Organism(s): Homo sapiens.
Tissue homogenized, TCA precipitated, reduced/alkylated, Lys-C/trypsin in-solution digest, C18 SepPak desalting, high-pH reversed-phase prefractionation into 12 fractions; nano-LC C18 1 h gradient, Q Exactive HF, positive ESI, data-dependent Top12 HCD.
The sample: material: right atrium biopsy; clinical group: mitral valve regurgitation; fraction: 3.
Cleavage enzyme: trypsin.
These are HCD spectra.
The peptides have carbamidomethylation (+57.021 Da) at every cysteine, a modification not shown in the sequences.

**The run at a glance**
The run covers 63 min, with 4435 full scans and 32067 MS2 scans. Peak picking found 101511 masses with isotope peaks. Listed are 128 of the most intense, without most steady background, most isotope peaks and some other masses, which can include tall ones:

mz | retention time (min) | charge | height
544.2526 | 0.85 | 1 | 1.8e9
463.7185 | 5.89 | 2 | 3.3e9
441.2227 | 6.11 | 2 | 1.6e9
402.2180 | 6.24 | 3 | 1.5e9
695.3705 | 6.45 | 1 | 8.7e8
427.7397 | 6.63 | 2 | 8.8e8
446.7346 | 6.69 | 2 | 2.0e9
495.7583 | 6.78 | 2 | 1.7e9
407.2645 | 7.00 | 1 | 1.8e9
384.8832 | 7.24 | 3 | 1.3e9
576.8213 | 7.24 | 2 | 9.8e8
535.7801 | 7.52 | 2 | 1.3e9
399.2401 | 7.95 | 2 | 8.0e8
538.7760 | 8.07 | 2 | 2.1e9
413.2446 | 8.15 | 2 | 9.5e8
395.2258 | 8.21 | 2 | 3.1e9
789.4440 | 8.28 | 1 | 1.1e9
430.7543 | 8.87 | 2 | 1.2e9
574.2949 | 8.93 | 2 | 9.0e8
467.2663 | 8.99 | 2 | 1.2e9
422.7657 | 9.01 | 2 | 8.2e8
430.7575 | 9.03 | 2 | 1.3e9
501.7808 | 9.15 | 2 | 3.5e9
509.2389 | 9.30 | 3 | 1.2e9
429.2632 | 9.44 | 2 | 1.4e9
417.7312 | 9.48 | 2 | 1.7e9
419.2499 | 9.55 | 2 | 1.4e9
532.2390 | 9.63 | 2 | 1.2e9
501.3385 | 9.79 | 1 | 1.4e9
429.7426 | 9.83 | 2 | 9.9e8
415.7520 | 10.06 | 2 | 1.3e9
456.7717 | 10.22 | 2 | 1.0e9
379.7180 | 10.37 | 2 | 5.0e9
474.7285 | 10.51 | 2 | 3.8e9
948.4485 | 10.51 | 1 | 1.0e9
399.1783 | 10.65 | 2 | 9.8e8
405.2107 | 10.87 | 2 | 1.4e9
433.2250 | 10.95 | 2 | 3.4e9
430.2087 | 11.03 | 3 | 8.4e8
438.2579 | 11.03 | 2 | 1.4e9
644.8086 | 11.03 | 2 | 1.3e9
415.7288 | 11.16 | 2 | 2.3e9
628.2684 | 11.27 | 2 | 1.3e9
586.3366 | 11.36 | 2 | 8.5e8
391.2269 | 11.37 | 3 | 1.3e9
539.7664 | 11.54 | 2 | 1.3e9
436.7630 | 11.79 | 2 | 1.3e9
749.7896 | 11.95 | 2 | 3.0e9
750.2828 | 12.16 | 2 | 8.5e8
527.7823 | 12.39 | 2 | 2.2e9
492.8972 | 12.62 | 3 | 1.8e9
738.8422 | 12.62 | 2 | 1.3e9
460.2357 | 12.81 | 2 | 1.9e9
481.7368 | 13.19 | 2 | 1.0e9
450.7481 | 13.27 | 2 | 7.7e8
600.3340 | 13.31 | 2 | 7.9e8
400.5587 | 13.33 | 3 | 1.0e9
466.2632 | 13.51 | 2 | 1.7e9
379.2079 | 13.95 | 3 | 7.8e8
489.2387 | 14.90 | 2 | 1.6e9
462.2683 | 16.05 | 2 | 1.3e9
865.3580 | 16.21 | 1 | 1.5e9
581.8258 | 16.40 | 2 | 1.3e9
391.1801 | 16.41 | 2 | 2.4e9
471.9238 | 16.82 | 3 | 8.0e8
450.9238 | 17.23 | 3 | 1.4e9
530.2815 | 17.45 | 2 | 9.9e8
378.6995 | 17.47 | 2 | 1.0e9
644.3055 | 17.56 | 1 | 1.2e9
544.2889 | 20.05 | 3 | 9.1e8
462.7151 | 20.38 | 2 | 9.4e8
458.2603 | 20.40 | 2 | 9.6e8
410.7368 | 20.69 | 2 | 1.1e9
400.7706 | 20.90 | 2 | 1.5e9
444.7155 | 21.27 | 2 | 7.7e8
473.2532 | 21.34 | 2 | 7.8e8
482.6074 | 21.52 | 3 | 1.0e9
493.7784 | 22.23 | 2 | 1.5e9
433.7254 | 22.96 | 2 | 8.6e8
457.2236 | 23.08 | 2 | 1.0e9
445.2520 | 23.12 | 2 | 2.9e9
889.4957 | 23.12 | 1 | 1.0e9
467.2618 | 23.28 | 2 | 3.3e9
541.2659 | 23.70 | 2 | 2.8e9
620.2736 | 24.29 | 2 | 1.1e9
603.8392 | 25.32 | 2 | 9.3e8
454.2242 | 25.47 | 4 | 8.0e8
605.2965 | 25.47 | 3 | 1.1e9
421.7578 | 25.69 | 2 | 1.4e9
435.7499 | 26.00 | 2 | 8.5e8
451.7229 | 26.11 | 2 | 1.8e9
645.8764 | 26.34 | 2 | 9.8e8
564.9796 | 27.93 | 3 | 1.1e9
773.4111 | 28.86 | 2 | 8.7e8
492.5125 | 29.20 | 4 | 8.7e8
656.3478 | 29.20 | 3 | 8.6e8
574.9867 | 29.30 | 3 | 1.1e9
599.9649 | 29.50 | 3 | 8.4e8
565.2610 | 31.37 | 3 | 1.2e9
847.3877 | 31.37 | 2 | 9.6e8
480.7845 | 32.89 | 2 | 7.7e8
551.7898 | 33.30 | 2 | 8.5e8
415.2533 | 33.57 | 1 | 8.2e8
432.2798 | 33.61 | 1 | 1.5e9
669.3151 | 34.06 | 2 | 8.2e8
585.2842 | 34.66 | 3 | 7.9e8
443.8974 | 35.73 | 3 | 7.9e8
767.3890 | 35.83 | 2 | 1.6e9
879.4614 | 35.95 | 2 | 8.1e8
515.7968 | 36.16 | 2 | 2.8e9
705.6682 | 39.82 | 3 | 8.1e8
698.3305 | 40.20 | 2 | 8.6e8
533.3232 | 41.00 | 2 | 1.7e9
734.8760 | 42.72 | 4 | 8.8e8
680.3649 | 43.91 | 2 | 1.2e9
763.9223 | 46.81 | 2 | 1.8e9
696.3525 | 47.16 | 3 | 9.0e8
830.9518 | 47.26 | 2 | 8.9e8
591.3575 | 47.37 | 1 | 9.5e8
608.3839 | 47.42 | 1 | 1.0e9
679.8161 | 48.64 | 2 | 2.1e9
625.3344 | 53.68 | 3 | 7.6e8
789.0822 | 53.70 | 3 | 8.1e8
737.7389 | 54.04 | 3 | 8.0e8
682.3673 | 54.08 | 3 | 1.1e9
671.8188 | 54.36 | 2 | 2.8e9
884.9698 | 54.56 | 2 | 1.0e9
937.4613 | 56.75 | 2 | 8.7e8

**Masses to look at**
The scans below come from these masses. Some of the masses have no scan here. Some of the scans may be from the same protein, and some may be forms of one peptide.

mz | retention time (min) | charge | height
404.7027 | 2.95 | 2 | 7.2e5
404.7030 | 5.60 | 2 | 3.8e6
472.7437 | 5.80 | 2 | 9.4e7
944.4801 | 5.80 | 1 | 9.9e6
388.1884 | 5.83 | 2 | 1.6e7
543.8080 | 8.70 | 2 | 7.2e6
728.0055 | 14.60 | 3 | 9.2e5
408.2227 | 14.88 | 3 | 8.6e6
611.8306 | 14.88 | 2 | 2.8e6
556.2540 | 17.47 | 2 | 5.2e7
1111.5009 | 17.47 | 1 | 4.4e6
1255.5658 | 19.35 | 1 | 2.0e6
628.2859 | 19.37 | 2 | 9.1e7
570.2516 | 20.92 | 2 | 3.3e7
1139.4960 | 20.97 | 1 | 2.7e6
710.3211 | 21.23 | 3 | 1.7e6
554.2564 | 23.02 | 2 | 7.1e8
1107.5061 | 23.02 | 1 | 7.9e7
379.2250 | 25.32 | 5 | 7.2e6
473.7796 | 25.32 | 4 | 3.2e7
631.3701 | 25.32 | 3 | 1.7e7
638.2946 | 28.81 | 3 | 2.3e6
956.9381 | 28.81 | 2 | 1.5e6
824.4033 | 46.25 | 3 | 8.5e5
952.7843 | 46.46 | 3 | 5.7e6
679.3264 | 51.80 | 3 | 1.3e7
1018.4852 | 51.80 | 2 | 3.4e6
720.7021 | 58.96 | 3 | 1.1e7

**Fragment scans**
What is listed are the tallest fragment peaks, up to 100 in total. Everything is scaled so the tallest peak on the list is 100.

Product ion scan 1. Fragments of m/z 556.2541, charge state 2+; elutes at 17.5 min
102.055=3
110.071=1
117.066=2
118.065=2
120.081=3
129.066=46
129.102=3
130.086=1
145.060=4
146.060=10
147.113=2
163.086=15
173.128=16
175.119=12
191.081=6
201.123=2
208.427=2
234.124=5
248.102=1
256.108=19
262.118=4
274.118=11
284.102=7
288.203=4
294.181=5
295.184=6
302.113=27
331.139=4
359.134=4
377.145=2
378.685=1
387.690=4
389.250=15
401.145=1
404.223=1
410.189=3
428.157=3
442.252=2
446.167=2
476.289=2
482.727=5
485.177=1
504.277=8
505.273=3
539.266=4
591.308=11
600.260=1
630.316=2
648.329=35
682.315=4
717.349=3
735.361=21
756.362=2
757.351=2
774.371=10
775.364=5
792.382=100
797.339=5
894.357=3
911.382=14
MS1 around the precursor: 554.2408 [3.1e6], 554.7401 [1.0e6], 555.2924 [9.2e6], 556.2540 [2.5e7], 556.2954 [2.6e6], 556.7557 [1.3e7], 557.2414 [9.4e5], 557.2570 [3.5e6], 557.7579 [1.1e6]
Peptide: EW[+3.9949]GSGSDTLR
Conf.: fairly confident
Runners-up: -
Protein: Sarcoplasmic/endoplasmic reticulum calcium ATPase 2 (ATP2A2, P16615)
Fragment matches: a1 (102.055), int(GS-CO) (117.066), int(GS) (145.060), y1 (175.119), int(W[+3.9949]G) (248.102), y2 (288.203), b2-H2O (302.113), b3-H2O (359.134), b3 (377.145), y8-H2O 2+ (387.690), y3 (389.250), b4-H2O (446.167), y9-H2O 2+ (482.727), y4 (504.277), y5 (591.308), y6-H2O (630.316), y6 (648.329), y7-H2O (717.349), y7 (735.361), y8-H2O (774.371), y8-NH3 (775.364), y8 (792.382)

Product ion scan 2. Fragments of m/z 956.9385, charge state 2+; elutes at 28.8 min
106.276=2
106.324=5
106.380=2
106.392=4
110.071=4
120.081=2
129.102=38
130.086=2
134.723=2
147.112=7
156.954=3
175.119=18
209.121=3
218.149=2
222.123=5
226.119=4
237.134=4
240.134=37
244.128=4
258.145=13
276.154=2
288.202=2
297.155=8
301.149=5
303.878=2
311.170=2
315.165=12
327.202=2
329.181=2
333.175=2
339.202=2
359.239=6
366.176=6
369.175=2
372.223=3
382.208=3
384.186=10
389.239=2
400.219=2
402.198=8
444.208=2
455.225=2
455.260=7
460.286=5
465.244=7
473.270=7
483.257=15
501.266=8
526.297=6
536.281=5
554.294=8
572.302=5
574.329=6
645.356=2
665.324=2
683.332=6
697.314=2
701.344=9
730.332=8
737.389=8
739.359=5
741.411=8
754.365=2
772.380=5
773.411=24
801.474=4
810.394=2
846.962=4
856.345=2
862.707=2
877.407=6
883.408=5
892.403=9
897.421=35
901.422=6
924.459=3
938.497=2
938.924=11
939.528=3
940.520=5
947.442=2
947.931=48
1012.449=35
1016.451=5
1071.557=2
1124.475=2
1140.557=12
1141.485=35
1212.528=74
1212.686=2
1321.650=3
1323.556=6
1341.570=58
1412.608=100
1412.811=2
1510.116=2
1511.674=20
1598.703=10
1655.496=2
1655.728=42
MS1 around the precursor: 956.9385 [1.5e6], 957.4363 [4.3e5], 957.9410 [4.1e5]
Peptide: EKGSVAEAEDCYNTALR
Conf.: confident
Runners-up: -
Protein: UDP-N-acetylglucosamine--peptide N-acetylglucosaminyltransferase 110 kDa subunit (OGT, O15294)
Fragment matches: y1 (175.119), int(GSV-H2O) (226.119), b2-H2O (240.134), int(GSV) (244.128), b2 (258.145), y2 (288.202), b3-H2O (297.155), b3 (315.165), y3 (359.239), int(KGSV) (372.223), b4-H2O (384.186), int(NTAL) (400.219), b4 (402.198), y4 (460.286), a5 (473.270), b5-H2O (483.257), b5 (501.266), b6-H2O (554.294), b6 (572.302), y5 (574.329), b7-H2O (683.332), b7 (701.344), y6 (737.389), b8-H2O (754.365), b8 (772.380), b9-H2O (883.408), y7 (897.421), b9 (901.422), prec-H2O 2+ (947.931), y8 (1012.449), b10 (1016.451), y9 (1141.485), y10 (1212.528), y11-H2O (1323.556), y11 (1341.570), y12 (1412.608), y13 (1511.674), y14 (1598.703), y15 (1655.728)

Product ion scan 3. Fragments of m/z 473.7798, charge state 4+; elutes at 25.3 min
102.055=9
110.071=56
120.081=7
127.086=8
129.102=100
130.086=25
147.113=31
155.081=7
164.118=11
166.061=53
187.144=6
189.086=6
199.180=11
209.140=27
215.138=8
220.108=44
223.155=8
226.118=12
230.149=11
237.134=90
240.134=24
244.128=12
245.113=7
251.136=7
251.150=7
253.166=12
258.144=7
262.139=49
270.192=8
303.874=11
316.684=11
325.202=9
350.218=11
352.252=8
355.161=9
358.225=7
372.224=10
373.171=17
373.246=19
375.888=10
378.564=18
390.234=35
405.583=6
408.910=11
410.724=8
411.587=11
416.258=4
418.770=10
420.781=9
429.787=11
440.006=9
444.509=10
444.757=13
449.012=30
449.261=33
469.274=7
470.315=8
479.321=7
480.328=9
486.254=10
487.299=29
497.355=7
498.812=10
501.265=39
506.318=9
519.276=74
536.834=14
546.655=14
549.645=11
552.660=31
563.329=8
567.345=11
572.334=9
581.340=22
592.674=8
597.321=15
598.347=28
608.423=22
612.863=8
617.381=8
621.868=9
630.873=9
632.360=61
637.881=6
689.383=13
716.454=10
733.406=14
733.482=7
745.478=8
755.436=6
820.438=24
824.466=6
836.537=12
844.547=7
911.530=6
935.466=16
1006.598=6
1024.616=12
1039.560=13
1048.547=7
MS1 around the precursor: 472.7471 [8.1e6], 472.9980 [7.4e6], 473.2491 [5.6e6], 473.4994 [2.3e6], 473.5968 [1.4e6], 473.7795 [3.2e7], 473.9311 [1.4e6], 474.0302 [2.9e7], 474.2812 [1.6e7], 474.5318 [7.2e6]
Peptide: VHLRPLKLDSTLEKDK
Conf.: confident
Runners-up: -
Protein: Mitochondrial inner membrane m-AAA protease component AFG3L2 (AFG3L2, Q9Y4W6)
Fragment matches: immonium E (102.055), immonium H (110.071), y1-H2O (129.102), y1-NH3 (130.086), y1 (147.113), int(TL-CO) (187.144), int(ST) (189.086), a2 (209.140), int(TL) (215.138), int(HL-CO) (223.155), int(EK-CO) (230.149), b2 (237.134), int(EK-H2O) (240.134), y2-H2O (244.128), y2-NH3 (245.113), y4-H2O 2+ (251.136), int(HL) (251.150), int(EK) (258.144), y2 (262.139), int(LR) (270.192), y5 2+ (316.684), b3 (350.218), int(EKD-H2O) (355.161), b9 3+ (358.225), y3-H2O (372.224), int(EKD) (373.171), y3 (390.234), y7 2+ (410.724), y15 4+ (449.012), y15 4+ iso1 (449.261), prec-H2O 4+ (469.274), b8-H2O 2+ (470.315), b8 2+ (479.321), int(LRPL) (480.328), int(LEKD) (486.254), y4-H2O (501.265), b4 (506.318), y4 (519.276), b9 2+ (536.834), y14 3+ (552.660), int(PLKLD) (567.345), y15 3+ (598.347), b11-H2O 2+ (621.868), b11 2+ (630.873), y5 (632.360), b6 (716.454), y6 (733.406), y7 (820.438), b7 (844.547), y8 (935.466), y9 (1048.547)

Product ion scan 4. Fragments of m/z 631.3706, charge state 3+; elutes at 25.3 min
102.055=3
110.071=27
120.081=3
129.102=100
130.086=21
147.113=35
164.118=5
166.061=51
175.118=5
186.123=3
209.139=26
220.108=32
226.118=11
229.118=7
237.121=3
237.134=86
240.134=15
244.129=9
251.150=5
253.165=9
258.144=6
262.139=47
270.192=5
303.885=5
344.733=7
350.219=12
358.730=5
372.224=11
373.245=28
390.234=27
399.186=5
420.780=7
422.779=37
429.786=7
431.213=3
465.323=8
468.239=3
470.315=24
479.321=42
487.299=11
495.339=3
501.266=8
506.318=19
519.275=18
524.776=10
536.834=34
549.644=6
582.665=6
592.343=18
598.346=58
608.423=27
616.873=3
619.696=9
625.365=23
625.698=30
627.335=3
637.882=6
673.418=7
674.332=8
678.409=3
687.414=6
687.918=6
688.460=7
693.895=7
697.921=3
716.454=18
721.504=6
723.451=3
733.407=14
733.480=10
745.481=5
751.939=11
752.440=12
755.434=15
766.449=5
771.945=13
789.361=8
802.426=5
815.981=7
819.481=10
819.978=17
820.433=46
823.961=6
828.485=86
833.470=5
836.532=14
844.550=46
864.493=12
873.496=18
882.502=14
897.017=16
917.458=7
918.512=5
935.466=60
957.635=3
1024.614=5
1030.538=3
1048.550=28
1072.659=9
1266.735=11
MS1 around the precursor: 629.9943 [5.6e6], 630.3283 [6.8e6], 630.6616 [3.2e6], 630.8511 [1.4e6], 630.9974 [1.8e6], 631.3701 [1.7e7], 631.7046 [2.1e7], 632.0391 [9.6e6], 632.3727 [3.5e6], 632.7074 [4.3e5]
Same neutral mass as scan 3, at another charge and at about the same time. Recurring here: that scan's y2, y3, y4, y6, y7, y8, y9 and y15 3+.
Peptide: VHLRPLKLDSTLEKDK
Conf.: confident
Runners-up: -
Protein: Mitochondrial inner membrane m-AAA protease component AFG3L2 (AFG3L2, Q9Y4W6)
Fragment matches: immonium E (102.055), immonium H (110.071), y1-H2O (129.102), y1-NH3 (130.086), y1 (147.113), a2 (209.139), int(LD) (229.118), b2 (237.134), int(EK-H2O) (240.134), y2-H2O (244.129), int(HL) (251.150), int(EK) (258.144), y2 (262.139), int(LR) (270.192), b3 (350.219), b6 2+ (358.730), y3-H2O (372.224), y3 (390.234), b7 2+ (422.779), int(STLE) (431.213), y8 2+ (468.239), b8-H2O 2+ (470.315), b8 2+ (479.321), int(RPLK) (495.339), y4-H2O (501.266), b4 (506.318), y4 (519.275), y9 2+ (524.776), b9 2+ (536.834), y15 3+ (598.346), prec-H2O 3+ (625.365), prec-NH3 3+ (625.698), b12-H2O 2+ (678.409), b12 2+ (687.414), b12 2+ iso1 (687.918), a6 (688.460), y12 2+ (693.895), b6 (716.454), y6 (733.407), b13 2+ (751.939), b13 2+ iso1 (752.440), y13 2+ (771.945), y7-H2O (802.426), b14 2+ (815.981), y14-H2O 2+ (819.481), y14-NH3 2+ (819.978), y7 (820.433), y14 2+ (828.485), b7 (844.550), b15-H2O 2+ (864.493), b15 2+ (873.496), y15 2+ (897.017), y8-H2O (917.458), y8 (935.466), b8 (957.635), y9-H2O (1030.538), y9 (1048.550), b9 (1072.659)

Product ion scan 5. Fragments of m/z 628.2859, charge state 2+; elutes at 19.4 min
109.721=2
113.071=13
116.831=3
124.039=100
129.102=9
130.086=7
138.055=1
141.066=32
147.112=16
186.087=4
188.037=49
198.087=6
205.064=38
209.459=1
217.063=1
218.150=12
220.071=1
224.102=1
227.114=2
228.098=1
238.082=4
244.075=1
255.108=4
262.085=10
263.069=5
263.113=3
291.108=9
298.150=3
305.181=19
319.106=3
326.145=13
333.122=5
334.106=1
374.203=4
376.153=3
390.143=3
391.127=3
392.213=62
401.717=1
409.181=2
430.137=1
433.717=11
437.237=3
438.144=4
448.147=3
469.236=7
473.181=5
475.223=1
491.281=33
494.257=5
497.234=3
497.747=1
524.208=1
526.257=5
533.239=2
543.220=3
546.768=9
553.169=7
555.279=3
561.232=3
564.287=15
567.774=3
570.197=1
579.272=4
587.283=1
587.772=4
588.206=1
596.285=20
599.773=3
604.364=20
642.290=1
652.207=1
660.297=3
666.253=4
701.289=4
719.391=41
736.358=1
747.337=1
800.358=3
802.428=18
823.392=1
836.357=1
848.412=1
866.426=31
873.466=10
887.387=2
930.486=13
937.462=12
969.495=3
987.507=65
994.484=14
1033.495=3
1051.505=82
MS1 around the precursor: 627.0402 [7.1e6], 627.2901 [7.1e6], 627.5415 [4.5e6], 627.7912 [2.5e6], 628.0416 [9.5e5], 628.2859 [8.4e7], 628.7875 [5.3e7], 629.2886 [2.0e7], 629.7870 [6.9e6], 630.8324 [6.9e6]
Peptide: GM[+15.9949]GGAM[+15.9949]DLVSSAK
Conf.: confident
Runners-up: -
Protein: Succinyl-CoA:3-ketoacid coenzyme A transferase 1, mitochondrial (OXCT1, P55809)
Fragment matches: y1-H2O (129.102), y1-NH3 (130.086), b2-CH4SO (141.066), y1 (147.112), int(GGA) (186.087), b3-CH4SO (198.087), b2 (205.064), y2 (218.150), b3-H2O (244.075), b4-CH4SO (255.108), b3 (262.085), int(M[+15.9949]D) (263.069), y3 (305.181), b4 (319.106), b5-CH4SO (326.145), int(M[+15.9949]GGA) (333.122), int(AM[+15.9949]D) (334.106), y4-H2O (374.203), int(M[+15.9949]DL) (376.153), b5 (390.143), int(GAM[+15.9949]D) (391.127), y4 (392.213), y8-CH4SO 2+ (401.717), y8 2+ (433.717), y9-CH4SO 2+ (437.237), y9 2+ (469.236), b6-CH4SO (473.181), int(M[+15.9949]DLV) (475.223), y5 (491.281), y11-CH4SO 2+ (494.257), y10 2+ (497.747), y11 2+ (526.257), y12-CH4SO 2+ (567.774), b7-CH4SO (588.206), prec-CH4SO 2+ (596.285), y12 2+ (599.773), y6 (604.364), b7 (652.207), b8-CH4SO (701.289), y7 (719.391), b9-CH4SO (800.358), y8-CH4SO (802.428), y8-H2O (848.412), y8 (866.426), y9-CH4SO (873.466), b10-CH4SO (887.387), y10-CH4SO (930.486), y9 (937.462), y11-CH4SO (987.507), y10 (994.484), y11-H2O (1033.495), y11 (1051.505)

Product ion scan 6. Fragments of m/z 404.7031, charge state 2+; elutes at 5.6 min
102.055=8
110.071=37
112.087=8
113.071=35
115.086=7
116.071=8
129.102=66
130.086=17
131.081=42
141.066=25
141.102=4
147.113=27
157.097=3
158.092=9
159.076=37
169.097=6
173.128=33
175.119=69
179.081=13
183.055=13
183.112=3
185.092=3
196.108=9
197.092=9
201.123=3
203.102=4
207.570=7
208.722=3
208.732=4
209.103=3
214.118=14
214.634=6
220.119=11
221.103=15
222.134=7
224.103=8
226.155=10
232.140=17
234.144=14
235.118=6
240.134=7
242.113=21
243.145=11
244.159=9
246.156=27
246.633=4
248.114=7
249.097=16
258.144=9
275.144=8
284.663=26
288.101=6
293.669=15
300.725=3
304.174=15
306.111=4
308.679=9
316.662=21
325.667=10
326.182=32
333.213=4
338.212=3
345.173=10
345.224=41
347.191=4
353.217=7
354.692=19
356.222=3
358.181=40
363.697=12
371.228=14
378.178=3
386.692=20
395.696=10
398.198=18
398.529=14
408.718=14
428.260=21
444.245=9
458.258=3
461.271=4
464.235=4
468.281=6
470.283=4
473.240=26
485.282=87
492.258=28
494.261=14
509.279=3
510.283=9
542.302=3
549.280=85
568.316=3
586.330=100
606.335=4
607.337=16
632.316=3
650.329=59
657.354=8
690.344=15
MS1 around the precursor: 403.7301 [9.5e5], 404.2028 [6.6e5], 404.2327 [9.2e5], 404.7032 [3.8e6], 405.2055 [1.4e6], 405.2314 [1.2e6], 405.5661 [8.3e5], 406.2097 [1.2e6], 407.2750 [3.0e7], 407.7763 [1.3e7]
Peptide: GTTGM[+15.9949]VAR
Conf.: confident
Runners-up: -
Protein: DDB1- and CUL4-associated factor 6 (DCAF6, Q58WW2)
Fragment matches: immonium R-NH3 (112.087), a2 (131.081), b2-H2O (141.066), y1-NH3 (158.092), b2 (159.076), y1 (175.119), y4-CH4SO 2+ (214.634), b3-H2O (242.113), y5-CH4SO 2+ (243.145), y2 (246.156), y4 2+ (246.633), y5 2+ (275.144), int(TGM[+15.9949]-H2O) (288.101), y6-CH4SO 2+ (293.669), int(TGM[+15.9949]) (306.111), y6-H2O 2+ (316.662), y6 2+ (325.667), y3 (345.224), prec-H2O 2+ (395.696), y4-CH4SO (428.260), y5-CH4SO (485.282), y4 (492.258), y5 (549.280), y6-CH4SO (586.330), y6-H2O (632.316), y6 (650.329)

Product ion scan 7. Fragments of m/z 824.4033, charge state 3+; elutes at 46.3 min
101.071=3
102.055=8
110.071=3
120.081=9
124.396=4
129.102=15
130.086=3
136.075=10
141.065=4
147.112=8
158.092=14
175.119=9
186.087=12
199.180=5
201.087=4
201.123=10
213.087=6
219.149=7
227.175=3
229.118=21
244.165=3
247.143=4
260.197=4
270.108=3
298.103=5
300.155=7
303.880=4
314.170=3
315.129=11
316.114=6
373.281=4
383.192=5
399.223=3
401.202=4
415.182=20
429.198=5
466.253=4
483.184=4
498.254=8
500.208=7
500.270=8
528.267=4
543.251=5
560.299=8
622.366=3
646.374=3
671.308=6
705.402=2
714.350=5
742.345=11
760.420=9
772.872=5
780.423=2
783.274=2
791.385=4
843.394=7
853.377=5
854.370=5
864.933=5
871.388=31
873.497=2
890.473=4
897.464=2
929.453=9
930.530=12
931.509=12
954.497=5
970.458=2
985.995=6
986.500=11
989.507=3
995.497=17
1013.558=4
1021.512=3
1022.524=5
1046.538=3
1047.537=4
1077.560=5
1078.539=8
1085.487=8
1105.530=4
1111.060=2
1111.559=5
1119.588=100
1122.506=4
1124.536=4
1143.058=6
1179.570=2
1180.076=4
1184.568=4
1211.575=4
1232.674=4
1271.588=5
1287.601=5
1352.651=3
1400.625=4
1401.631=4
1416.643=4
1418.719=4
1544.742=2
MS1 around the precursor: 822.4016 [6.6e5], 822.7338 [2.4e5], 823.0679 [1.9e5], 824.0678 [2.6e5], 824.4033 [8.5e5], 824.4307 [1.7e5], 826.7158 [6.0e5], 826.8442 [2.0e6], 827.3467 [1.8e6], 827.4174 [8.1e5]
Peptide: NAENAIEALKEYEPEM[+15.9949]GKVYR at M+1
Conf.: fairly confident
Runners-up: -
Protein: Sarcoplasmic/endoplasmic reticulum calcium ATPase 2 (ATP2A2, P16615) (or a close relative)
Fragment matches: immonium E (102.055), immonium Y (136.075), a2 (158.092), y1 (175.119), b2 (186.087), b3-NH3 (298.103), int(AIE) (314.170), b3 (315.129), y8-CH4SO 2+ (466.253), b5-NH3 (483.184), y8 2+ (498.254), b5 (500.208), y5 (622.366), y6-CH4SO (705.402), y12 2+ (772.872), y14 2+ (864.933), y15 2+ (929.453), y16 2+ (985.995), y16 2+ iso1 (986.500), y8 (995.497), y17 2+ (1021.512), y18-CH4SO 2+ (1046.538), y18 2+ (1078.539), y19-CH4SO 2+ (1111.060), y19-CH4SO 2+ iso1 (1111.559), y9 (1124.536), y19 2+ (1143.058), y10 (1287.601), y11-CH4SO (1352.651), y11 (1416.643), y12 (1544.742)

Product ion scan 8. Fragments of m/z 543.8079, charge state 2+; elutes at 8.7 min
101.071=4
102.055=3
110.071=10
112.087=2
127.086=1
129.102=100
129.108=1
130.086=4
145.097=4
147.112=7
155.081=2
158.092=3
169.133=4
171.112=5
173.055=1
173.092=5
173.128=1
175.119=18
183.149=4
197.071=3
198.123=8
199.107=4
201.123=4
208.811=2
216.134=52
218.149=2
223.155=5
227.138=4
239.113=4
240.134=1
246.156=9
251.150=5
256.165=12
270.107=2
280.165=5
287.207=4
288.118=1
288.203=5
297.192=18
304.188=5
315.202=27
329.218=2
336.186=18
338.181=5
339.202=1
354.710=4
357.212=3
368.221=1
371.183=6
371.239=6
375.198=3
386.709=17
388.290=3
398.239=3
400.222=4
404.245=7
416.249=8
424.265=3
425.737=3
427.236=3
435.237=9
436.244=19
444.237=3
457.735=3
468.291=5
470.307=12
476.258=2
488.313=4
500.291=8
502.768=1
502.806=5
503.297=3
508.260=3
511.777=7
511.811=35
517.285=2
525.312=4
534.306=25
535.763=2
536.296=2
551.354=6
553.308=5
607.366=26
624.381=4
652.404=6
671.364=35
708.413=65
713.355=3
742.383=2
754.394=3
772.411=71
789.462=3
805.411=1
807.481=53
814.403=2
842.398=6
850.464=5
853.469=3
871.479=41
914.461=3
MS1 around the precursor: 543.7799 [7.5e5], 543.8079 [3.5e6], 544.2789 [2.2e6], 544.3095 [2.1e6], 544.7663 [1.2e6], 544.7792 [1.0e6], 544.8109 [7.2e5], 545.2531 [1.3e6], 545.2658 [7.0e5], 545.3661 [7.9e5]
Peptide: SKVTHVM[+15.9949]IR
Conf.: confident
Runners-up: -
Protein: Tyrosine-protein phosphatase non-receptor type 11 (PTPN11, Q06124)
Fragment matches: immonium H (110.071), immonium R-NH3 (112.087), y1-NH3 (158.092), int(VT-CO) (173.128), y1 (175.119), b2-H2O (198.123), b2-NH3 (199.107), int(VT) (201.123), b2 (216.134), int(TH) (239.113), a3 (287.207), y2 (288.203), b3-H2O (297.192), y5-CH4SO 2+ (304.188), b3 (315.202), int(KVT) (329.218), y5 2+ (336.186), int(VTH) (338.181), y6-CH4SO 2+ (354.710), y3-CH4SO (371.239), y6 2+ (386.709), b4-H2O (398.239), y7-CH4SO 2+ (404.245), b4 (416.249), y7-H2O 2+ (427.236), y3 (435.237), y7 2+ (436.244), y8-CH4SO 2+ (468.291), y4-CH4SO (470.307), y8 2+ (500.291), prec-CH4SO 2+ (511.811), a5 (525.312), y4 (534.306), b5 (553.308), y5-CH4SO (607.366), y5 (671.364), y6-CH4SO (708.413), y6-H2O (754.394), y6 (772.411), y7-CH4SO (807.481), y7-H2O (853.469), y7 (871.479)

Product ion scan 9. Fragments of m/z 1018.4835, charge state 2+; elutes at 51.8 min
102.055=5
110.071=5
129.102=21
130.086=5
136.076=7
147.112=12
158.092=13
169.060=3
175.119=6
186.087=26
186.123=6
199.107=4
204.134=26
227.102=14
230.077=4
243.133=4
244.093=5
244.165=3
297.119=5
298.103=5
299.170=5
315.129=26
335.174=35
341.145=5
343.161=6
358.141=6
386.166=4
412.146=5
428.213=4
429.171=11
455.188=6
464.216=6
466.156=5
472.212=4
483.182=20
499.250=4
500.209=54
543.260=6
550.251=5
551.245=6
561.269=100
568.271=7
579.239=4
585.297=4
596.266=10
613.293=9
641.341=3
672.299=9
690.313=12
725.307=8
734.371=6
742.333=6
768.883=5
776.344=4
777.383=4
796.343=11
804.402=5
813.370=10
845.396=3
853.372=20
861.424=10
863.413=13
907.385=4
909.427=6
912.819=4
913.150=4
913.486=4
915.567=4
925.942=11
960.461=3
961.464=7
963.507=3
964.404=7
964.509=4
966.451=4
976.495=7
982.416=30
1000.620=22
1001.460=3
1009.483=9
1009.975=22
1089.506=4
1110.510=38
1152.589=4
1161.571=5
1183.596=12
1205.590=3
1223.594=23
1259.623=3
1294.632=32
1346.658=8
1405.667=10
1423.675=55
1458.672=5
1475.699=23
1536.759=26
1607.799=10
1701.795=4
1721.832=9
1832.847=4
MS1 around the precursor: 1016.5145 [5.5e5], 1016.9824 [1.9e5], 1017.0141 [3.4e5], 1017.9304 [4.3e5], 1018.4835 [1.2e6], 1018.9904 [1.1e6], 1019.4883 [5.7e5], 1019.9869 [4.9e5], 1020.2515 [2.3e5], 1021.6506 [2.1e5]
Peptide: NAENAIEALKEYEPEMGK
Conf.: confident
Runners-up: -
Protein: Sarcoplasmic/endoplasmic reticulum calcium ATPase 2 (ATP2A2, P16615) (or a close relative)
Fragment matches: immonium E (102.055), y1-H2O (129.102), y1-NH3 (130.086), immonium Y (136.076), y1 (147.112), a2 (158.092), b2-NH3 (169.060), b2 (186.087), y2-H2O (186.123), int(EP-CO) (199.107), y2 (204.134), int(EP) (227.102), int(IE) (243.133), int(EN) (244.093), b3-H2O (297.119), b3-NH3 (298.103), int(NAI) (299.170), b3 (315.129), y3 (335.174), int(PEM) (358.141), int(AENA) (386.166), b4-NH3 (412.146), int(ENAI) (428.213), b4 (429.171), y4 (464.216), a5 (472.212), b5-NH3 (483.182), b5 (500.209), y5-H2O (543.260), int(KEYE) (550.251), y5 (561.269), a6 (585.297), b6-NH3 (596.266), b6 (613.293), y6-H2O (672.299), y6 (690.313), b7-NH3 (725.307), b7 (742.333), y13 2+ (768.883), b8-NH3 (796.343), y14 2+ (804.402), b8 (813.370), y7 (853.372), y15 2+ (861.424), b9-NH3 (909.427), y16 2+ (925.942), y17 2+ (961.464), y8-H2O (964.404), y8 (982.416), prec-H2O 2+ (1009.483), prec-NH3 2+ (1009.975), y9 (1110.510), b11 (1183.596), y10-H2O (1205.590), y10 (1223.594), y11 (1294.632), b12 (1346.658), y12-H2O (1405.667), y12 (1423.675), b13-NH3 (1458.672), b13 (1475.699), y13 (1536.759), y14 (1607.799), b15 (1701.795), y15 (1721.832), b16 (1832.847)

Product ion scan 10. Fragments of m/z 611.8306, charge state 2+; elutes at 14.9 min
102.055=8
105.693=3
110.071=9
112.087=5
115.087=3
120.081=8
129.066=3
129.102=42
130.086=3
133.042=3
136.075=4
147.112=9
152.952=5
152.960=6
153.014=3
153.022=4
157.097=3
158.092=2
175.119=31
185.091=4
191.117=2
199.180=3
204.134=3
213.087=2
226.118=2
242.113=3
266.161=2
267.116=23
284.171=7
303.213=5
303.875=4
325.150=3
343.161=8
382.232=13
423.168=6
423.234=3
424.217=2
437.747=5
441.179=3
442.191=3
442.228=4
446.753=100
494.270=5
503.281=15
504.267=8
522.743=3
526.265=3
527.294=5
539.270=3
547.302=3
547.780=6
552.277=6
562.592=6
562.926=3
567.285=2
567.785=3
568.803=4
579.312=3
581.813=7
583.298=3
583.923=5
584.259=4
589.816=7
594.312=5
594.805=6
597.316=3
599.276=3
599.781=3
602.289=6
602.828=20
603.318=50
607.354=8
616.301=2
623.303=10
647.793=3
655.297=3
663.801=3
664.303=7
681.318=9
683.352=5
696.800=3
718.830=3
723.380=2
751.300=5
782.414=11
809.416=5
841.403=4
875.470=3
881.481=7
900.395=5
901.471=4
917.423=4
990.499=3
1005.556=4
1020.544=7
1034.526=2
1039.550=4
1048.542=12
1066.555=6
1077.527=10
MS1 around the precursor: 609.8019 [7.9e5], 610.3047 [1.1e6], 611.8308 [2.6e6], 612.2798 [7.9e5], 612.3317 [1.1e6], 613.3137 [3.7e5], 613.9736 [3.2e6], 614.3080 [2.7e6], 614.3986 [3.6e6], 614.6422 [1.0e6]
Peptide: KSDERLTAFR
Conf.: confident
Runners-up: -
Protein: NADH dehydrogenase [ubiquinone] 1 beta subcomplex subunit 1 (NDUFB1, O75438)
Fragment matches: immonium E (102.055), immonium R-NH3 (112.087), immonium F (120.081), y1-NH3 (158.092), y1 (175.119), y6 2+ (382.232), y7-H2O 2+ (437.747), b4-H2O (442.191), b8-H2O 2+ (442.228), y7 2+ (446.753), y4 (494.270), y8 2+ (504.267), y9-NH3 2+ (539.270), y9 2+ (547.780), b5-NH3 (599.276), prec-H2O 2+ (602.828), prec-NH3 2+ (603.318), y5 (607.354), b5 (616.301), y7-NH3 (875.470), b8 (901.471), y8-NH3 (990.499), a9 (1020.544), b9 (1048.542), y9-NH3 (1077.527)

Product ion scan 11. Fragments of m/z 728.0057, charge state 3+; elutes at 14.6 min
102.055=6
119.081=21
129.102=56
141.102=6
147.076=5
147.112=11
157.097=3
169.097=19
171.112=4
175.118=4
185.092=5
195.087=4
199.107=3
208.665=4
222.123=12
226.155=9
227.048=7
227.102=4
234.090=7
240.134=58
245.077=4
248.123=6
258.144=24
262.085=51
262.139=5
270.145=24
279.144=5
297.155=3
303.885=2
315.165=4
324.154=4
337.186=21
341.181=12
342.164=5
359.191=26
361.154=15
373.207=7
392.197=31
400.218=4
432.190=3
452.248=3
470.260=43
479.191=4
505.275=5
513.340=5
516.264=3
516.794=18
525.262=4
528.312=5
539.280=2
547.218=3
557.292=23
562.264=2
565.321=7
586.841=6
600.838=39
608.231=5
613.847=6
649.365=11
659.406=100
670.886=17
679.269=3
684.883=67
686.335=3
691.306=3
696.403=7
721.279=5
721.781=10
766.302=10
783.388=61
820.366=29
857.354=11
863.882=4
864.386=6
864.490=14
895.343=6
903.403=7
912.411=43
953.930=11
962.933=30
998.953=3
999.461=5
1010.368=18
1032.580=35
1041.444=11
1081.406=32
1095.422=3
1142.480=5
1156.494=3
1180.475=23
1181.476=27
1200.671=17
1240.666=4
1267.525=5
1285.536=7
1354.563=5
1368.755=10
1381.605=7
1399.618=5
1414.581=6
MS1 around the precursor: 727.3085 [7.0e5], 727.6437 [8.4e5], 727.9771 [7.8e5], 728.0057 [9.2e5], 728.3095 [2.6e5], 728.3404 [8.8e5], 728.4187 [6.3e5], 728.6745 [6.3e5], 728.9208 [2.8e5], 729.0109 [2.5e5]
Peptide: EKTPSPKEEDEEPESPPEK
Conf.: confident
Runners-up: -
Protein: Nuclear ubiquitous casein and cyclin-dependent kinase substrate 1 (NUCKS1, Q9H1E3)
Fragment matches: a1 (102.055), y1-H2O (129.102), y1 (147.112), b2-H2O (240.134), b2 (258.144), y5-H2O 2+ (270.145), int(PPE) (324.154), b3-H2O (341.181), b3-NH3 (342.164), b3 (359.191), y3 (373.207), y7 2+ (392.197), y4-H2O (452.248), y4 (470.260), b5-H2O (525.262), y5-H2O (539.280), y5 (557.292), b10-H2O 2+ (562.264), y6 (686.335), b12-H2O 2+ (691.306), y7 (783.388), y14 2+ (820.366), y15 2+ (863.882), y15 2+ iso1 (864.386), y16-H2O 2+ (903.403), y16 2+ (912.411), b17 2+ (953.930), y17 2+ (962.933), y10 (1156.494), y11-H2O (1267.525), y11 (1285.536), b12-H2O (1381.605), b12 (1399.618), y12 (1414.581)

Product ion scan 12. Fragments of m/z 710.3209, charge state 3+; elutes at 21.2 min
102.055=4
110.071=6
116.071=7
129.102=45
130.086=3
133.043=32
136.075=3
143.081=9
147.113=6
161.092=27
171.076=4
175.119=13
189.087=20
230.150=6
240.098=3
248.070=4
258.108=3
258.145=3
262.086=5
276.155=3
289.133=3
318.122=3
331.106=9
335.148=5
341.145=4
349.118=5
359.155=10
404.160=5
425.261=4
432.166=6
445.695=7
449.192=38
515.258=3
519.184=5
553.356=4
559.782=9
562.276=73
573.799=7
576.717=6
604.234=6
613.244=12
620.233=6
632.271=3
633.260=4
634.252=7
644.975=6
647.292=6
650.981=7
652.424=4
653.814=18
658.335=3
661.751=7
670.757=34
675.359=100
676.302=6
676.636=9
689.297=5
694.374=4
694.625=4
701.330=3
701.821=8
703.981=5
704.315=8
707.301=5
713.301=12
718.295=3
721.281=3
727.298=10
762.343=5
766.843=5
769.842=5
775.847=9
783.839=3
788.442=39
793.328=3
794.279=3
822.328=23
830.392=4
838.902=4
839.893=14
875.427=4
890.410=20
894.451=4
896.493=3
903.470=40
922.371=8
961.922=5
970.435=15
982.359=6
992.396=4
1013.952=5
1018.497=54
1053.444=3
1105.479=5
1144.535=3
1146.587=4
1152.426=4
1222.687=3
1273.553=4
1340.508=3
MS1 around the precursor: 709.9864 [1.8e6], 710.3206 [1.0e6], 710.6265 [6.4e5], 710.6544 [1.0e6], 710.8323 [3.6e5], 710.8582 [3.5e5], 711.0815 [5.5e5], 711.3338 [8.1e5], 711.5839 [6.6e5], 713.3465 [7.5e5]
Peptide: TSCTKEDCKDDILINCR at M+1
Conf.: confident
Runners-up: -
Protein: DDB1- and CUL4-associated factor 6 (DCAF6, Q58WW2)
Fragment matches: immonium E (102.055), immonium C(cam) (133.043), a2 (161.092), b2-H2O (171.076), y1 (175.119), b2 (189.087), int(TK) (230.150), int(SC) (248.070), int(KE) (258.145), int(CT) (262.086), int(CK) (289.133), y2-NH3 (318.122), b3-H2O (331.106), y2 (335.148), b3 (349.118), int(KDD) (359.155), int(DCK) (404.160), y3-NH3 (432.166), y3 (449.192), int(DCKD) (519.184), y4 (562.276), y9 2+ (573.799), b10-H2O 2+ (604.234), b10 2+ (613.244), y15 3+ (647.292), y10 2+ (653.814), y5-NH3 (658.335), b11-H2O 2+ (661.751), b11 2+ (670.757), y5 (675.359), y16 3+ (676.302), y16 3+ iso1 (676.636), b6-H2O (689.297), prec-H2O 3+ (703.981), prec-NH3 3+ (704.315), b6 (707.301), b12-H2O 2+ (718.295), b12 2+ (727.298), y12-H2O 2+ (766.843), y12 2+ (775.847), b13 2+ (783.839), y6 (788.442), b7 (822.328), y13 2+ (839.893), y7 (903.470), y15-NH3 2+ (961.922), y15 2+ (970.435), b8 (982.359), y16 2+ (1013.952), y8 (1018.497), y9 (1146.587), b11 (1340.508)

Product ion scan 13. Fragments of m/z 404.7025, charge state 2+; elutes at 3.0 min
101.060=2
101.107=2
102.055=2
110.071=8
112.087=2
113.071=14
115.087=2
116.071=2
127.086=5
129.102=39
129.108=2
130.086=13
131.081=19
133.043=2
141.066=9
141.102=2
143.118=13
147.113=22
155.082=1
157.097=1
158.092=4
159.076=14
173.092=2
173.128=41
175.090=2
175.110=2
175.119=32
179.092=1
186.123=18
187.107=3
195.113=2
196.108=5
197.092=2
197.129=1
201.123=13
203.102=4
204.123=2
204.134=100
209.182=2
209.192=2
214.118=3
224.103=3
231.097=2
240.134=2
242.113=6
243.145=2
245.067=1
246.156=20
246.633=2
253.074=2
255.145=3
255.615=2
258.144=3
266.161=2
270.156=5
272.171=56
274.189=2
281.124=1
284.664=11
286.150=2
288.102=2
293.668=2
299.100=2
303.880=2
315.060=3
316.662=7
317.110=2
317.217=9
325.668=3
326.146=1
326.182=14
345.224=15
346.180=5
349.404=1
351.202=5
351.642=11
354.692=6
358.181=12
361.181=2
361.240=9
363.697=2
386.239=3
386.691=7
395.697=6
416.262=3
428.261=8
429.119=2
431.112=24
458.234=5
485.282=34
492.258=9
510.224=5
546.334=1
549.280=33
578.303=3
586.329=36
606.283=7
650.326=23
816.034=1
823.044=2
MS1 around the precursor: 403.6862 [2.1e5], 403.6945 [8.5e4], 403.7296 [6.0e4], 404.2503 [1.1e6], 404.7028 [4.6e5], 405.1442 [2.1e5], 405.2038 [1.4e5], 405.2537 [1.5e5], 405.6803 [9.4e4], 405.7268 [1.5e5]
Same precursor as scan 6, but 3 min earlier. Recurring here: that scan's y1, y2, y3, y4, y4 2+, y5, y6 and y6 2+.
Peptide: GTTGM[+15.9949]VAR
Conf.: confident
Runners-up: -
Protein: DDB1- and CUL4-associated factor 6 (DCAF6, Q58WW2)
Fragment matches: immonium R-NH3 (112.087), a2 (131.081), b2-H2O (141.066), y1-NH3 (158.092), b2 (159.076), y1 (175.119), b3-H2O (242.113), y2 (246.156), y4 2+ (246.633), y6-CH4SO 2+ (293.668), y6-H2O 2+ (316.662), y6 2+ (325.668), y3 (345.224), prec-H2O 2+ (395.697), y4-CH4SO (428.261), y5-CH4SO (485.282), y4 (492.258), y5 (549.280), y6-CH4SO (586.329), y6 (650.326)

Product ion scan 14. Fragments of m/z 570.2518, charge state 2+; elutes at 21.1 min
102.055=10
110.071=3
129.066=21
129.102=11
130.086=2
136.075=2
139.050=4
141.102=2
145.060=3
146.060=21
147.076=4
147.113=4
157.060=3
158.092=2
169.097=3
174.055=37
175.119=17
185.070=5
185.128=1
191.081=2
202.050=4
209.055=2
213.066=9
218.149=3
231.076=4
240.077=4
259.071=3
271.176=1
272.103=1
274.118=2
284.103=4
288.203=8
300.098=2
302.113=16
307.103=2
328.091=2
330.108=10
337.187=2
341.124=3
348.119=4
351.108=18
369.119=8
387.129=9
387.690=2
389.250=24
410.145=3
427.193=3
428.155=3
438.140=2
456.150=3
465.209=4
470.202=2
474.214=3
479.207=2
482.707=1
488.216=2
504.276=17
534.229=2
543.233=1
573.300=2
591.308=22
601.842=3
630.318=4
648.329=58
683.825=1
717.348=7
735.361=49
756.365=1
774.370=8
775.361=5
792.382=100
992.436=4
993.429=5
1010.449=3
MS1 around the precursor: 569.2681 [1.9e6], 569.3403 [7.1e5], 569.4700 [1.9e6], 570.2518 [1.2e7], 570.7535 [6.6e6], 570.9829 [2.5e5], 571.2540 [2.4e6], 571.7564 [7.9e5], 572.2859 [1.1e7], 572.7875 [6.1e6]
Compared with scan 1, the neutral mass is about 28.00 Da heavier. Shared peaks include scan 1's y1, y2, y3, y4, y5, y6, y7 and y8.
Peptide: EW[+31.9898]GSGSDTLR
Conf.: fairly confident
Runners-up: -
Protein: Sarcoplasmic/endoplasmic reticulum calcium ATPase 2 (ATP2A2, P16615)
Fragment matches: a1 (102.055), int(GS) (145.060), y1-NH3 (158.092), y1 (175.119), y2-NH3 (271.176), y2 (288.203), b2-H2O (330.108), b2 (348.119), b3-H2O (387.129), y8-H2O 2+ (387.690), y3 (389.250), y4 (504.276), y5-H2O (573.300), y5 (591.308), y6-H2O (630.318), y6 (648.329), y7-H2O (717.348), y7 (735.361), y8-H2O (774.370), y8-NH3 (775.361), y8 (792.382), y9-H2O (992.436), y9-NH3 (993.429), y9 (1010.449)

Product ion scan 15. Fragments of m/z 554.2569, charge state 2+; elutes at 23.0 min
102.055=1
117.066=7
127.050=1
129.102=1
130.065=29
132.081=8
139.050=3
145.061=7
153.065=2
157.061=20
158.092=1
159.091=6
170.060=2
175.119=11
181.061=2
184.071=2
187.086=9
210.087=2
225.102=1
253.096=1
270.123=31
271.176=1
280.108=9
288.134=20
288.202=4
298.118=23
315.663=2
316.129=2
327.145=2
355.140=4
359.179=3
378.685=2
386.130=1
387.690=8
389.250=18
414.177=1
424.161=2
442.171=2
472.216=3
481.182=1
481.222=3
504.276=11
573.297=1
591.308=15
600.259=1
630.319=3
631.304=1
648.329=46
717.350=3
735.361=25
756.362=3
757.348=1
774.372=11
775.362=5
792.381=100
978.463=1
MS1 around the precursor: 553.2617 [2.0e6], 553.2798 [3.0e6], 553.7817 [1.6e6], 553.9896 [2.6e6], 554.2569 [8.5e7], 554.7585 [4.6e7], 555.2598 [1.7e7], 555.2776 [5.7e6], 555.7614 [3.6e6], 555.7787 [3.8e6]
Compared with scan 1, this peptide measures about 3.99 Da lighter. Shared peaks include that scan's y1, y2, y3, y4, y5, y6, y7 and y8.
Peptide: EWGSGSDTLR
Conf.: confident
Runners-up: -
Protein: Sarcoplasmic/endoplasmic reticulum calcium ATPase 2 (ATP2A2, P16615)
Fragment matches: a1 (102.055), int(GS-CO) (117.066), int(GS-H2O) (127.050), int(GS) (145.061), y1-NH3 (158.092), immonium W (159.091), y1 (175.119), y2-NH3 (271.176), a2 (288.134), y2 (288.202), b2-H2O (298.118), y6-H2O 2+ (315.663), b2 (316.129), b3-H2O (355.140), y7-H2O 2+ (359.179), y8-H2O 2+ (387.690), y3 (389.250), b4-H2O (442.171), y9-NH3 2+ (481.222), y4 (504.276), y5-H2O (573.297), y5 (591.308), y6-H2O (630.319), y6-NH3 (631.304), y6 (648.329), y7-H2O (717.350), y7 (735.361), y8-H2O (774.372), y8-NH3 (775.362), y8 (792.381), y9 (978.463)

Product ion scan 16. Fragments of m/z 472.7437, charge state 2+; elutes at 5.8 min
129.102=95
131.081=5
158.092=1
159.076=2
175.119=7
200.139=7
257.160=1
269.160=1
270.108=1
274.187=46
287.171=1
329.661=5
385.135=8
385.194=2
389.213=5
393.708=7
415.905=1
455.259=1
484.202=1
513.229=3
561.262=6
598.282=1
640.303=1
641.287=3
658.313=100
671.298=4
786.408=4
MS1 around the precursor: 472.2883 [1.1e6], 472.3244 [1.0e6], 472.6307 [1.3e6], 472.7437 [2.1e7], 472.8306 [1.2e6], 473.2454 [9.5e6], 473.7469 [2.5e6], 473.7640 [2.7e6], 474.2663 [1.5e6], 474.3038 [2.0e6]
Peptide: SAKPGDDVR
Conf.: confident
Runners-up: -
Protein: Succinyl-CoA:3-ketoacid coenzyme A transferase 1, mitochondrial (OXCT1, P55809)
Fragment matches: a2 (131.081), y1-NH3 (158.092), b2 (159.076), y1 (175.119), int(AK) (200.139), y2-NH3 (257.160), b3-H2O (269.160), int(PGD) (270.108), y2 (274.187), b3 (287.171), y6 2+ (329.661), int(PGDD) (385.135), y7-NH3 2+ (385.194), y3 (389.213), y7 2+ (393.708), int(PGDDV) (484.202), y5 (561.262), y6-H2O (640.303), y6-NH3 (641.287), y6 (658.313), b7 (671.298), y7 (786.408)

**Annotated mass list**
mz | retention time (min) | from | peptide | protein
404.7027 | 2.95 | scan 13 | GTTGM[+15.9949]VAR | DCAF6
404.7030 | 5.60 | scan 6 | GTTGM[+15.9949]VAR | DCAF6
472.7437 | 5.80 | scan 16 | SAKPGDDVR | OXCT1
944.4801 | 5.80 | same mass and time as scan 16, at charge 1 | SAKPGDDVR | OXCT1
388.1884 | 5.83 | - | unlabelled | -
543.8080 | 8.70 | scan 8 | SKVTHVM[+15.9949]IR | PTPN11
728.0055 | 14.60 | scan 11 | EKTPSPKEEDEEPESPPEK | NUCKS1
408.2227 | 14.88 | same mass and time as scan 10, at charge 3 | KSDERLTAFR | NDUFB1
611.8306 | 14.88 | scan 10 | KSDERLTAFR | NDUFB1
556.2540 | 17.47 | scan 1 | EW[+3.9949]GSGSDTLR | ATP2A2
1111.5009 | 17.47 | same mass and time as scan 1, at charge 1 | EW[+3.9949]GSGSDTLR | ATP2A2
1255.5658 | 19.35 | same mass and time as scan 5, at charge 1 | GM[+15.9949]GGAM[+15.9949]DLVSSAK | OXCT1
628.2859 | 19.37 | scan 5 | GM[+15.9949]GGAM[+15.9949]DLVSSAK | OXCT1
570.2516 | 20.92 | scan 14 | EW[+31.9898]GSGSDTLR | ATP2A2
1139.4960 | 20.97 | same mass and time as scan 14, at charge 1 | EW[+31.9898]GSGSDTLR | ATP2A2
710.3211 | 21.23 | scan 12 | TSCTKEDCKDDILINCR at M+1 | DCAF6
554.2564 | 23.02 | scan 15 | EWGSGSDTLR | ATP2A2
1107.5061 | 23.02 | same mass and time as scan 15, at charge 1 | EWGSGSDTLR | ATP2A2
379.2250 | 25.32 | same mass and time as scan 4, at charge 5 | VHLRPLKLDSTLEKDK | AFG3L2
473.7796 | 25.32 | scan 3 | VHLRPLKLDSTLEKDK | AFG3L2
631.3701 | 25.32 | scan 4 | VHLRPLKLDSTLEKDK | AFG3L2
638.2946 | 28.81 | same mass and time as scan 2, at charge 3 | EKGSVAEAEDCYNTALR | OGT
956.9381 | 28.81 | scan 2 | EKGSVAEAEDCYNTALR | OGT
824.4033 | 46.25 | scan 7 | NAENAIEALKEYEPEM[+15.9949]GKVYR at M+1 | ATP2A2 (or a close relative)
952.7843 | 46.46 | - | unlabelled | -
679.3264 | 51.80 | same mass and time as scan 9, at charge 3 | NAENAIEALKEYEPEMGK | ATP2A2 (or a close relative)
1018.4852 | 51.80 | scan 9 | NAENAIEALKEYEPEMGK | ATP2A2 (or a close relative)
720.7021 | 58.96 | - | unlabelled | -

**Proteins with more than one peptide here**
- Scans 1, 7, 9, 14 and 15: 3 peptides of Sarcoplasmic/endoplasmic reticulum calcium ATPase 2 (ATP2A2, P16615). These scans cover residues 111-131 and 550-559 of its 1042 residues. 2 of the peptides could also come from a close relative.
- Scans 5 and 16: 2 peptides of Succinyl-CoA:3-ketoacid coenzyme A transferase 1, mitochondrial (OXCT1, P55809). These scans cover residues 294-302 and 422-434 of its 520 residues.
- Scans 6, 12 and 13: 2 peptides of DDB1- and CUL4-associated factor 6 (DCAF6, Q58WW2). These scans cover residues 175-191 and 236-243 of its 860 residues.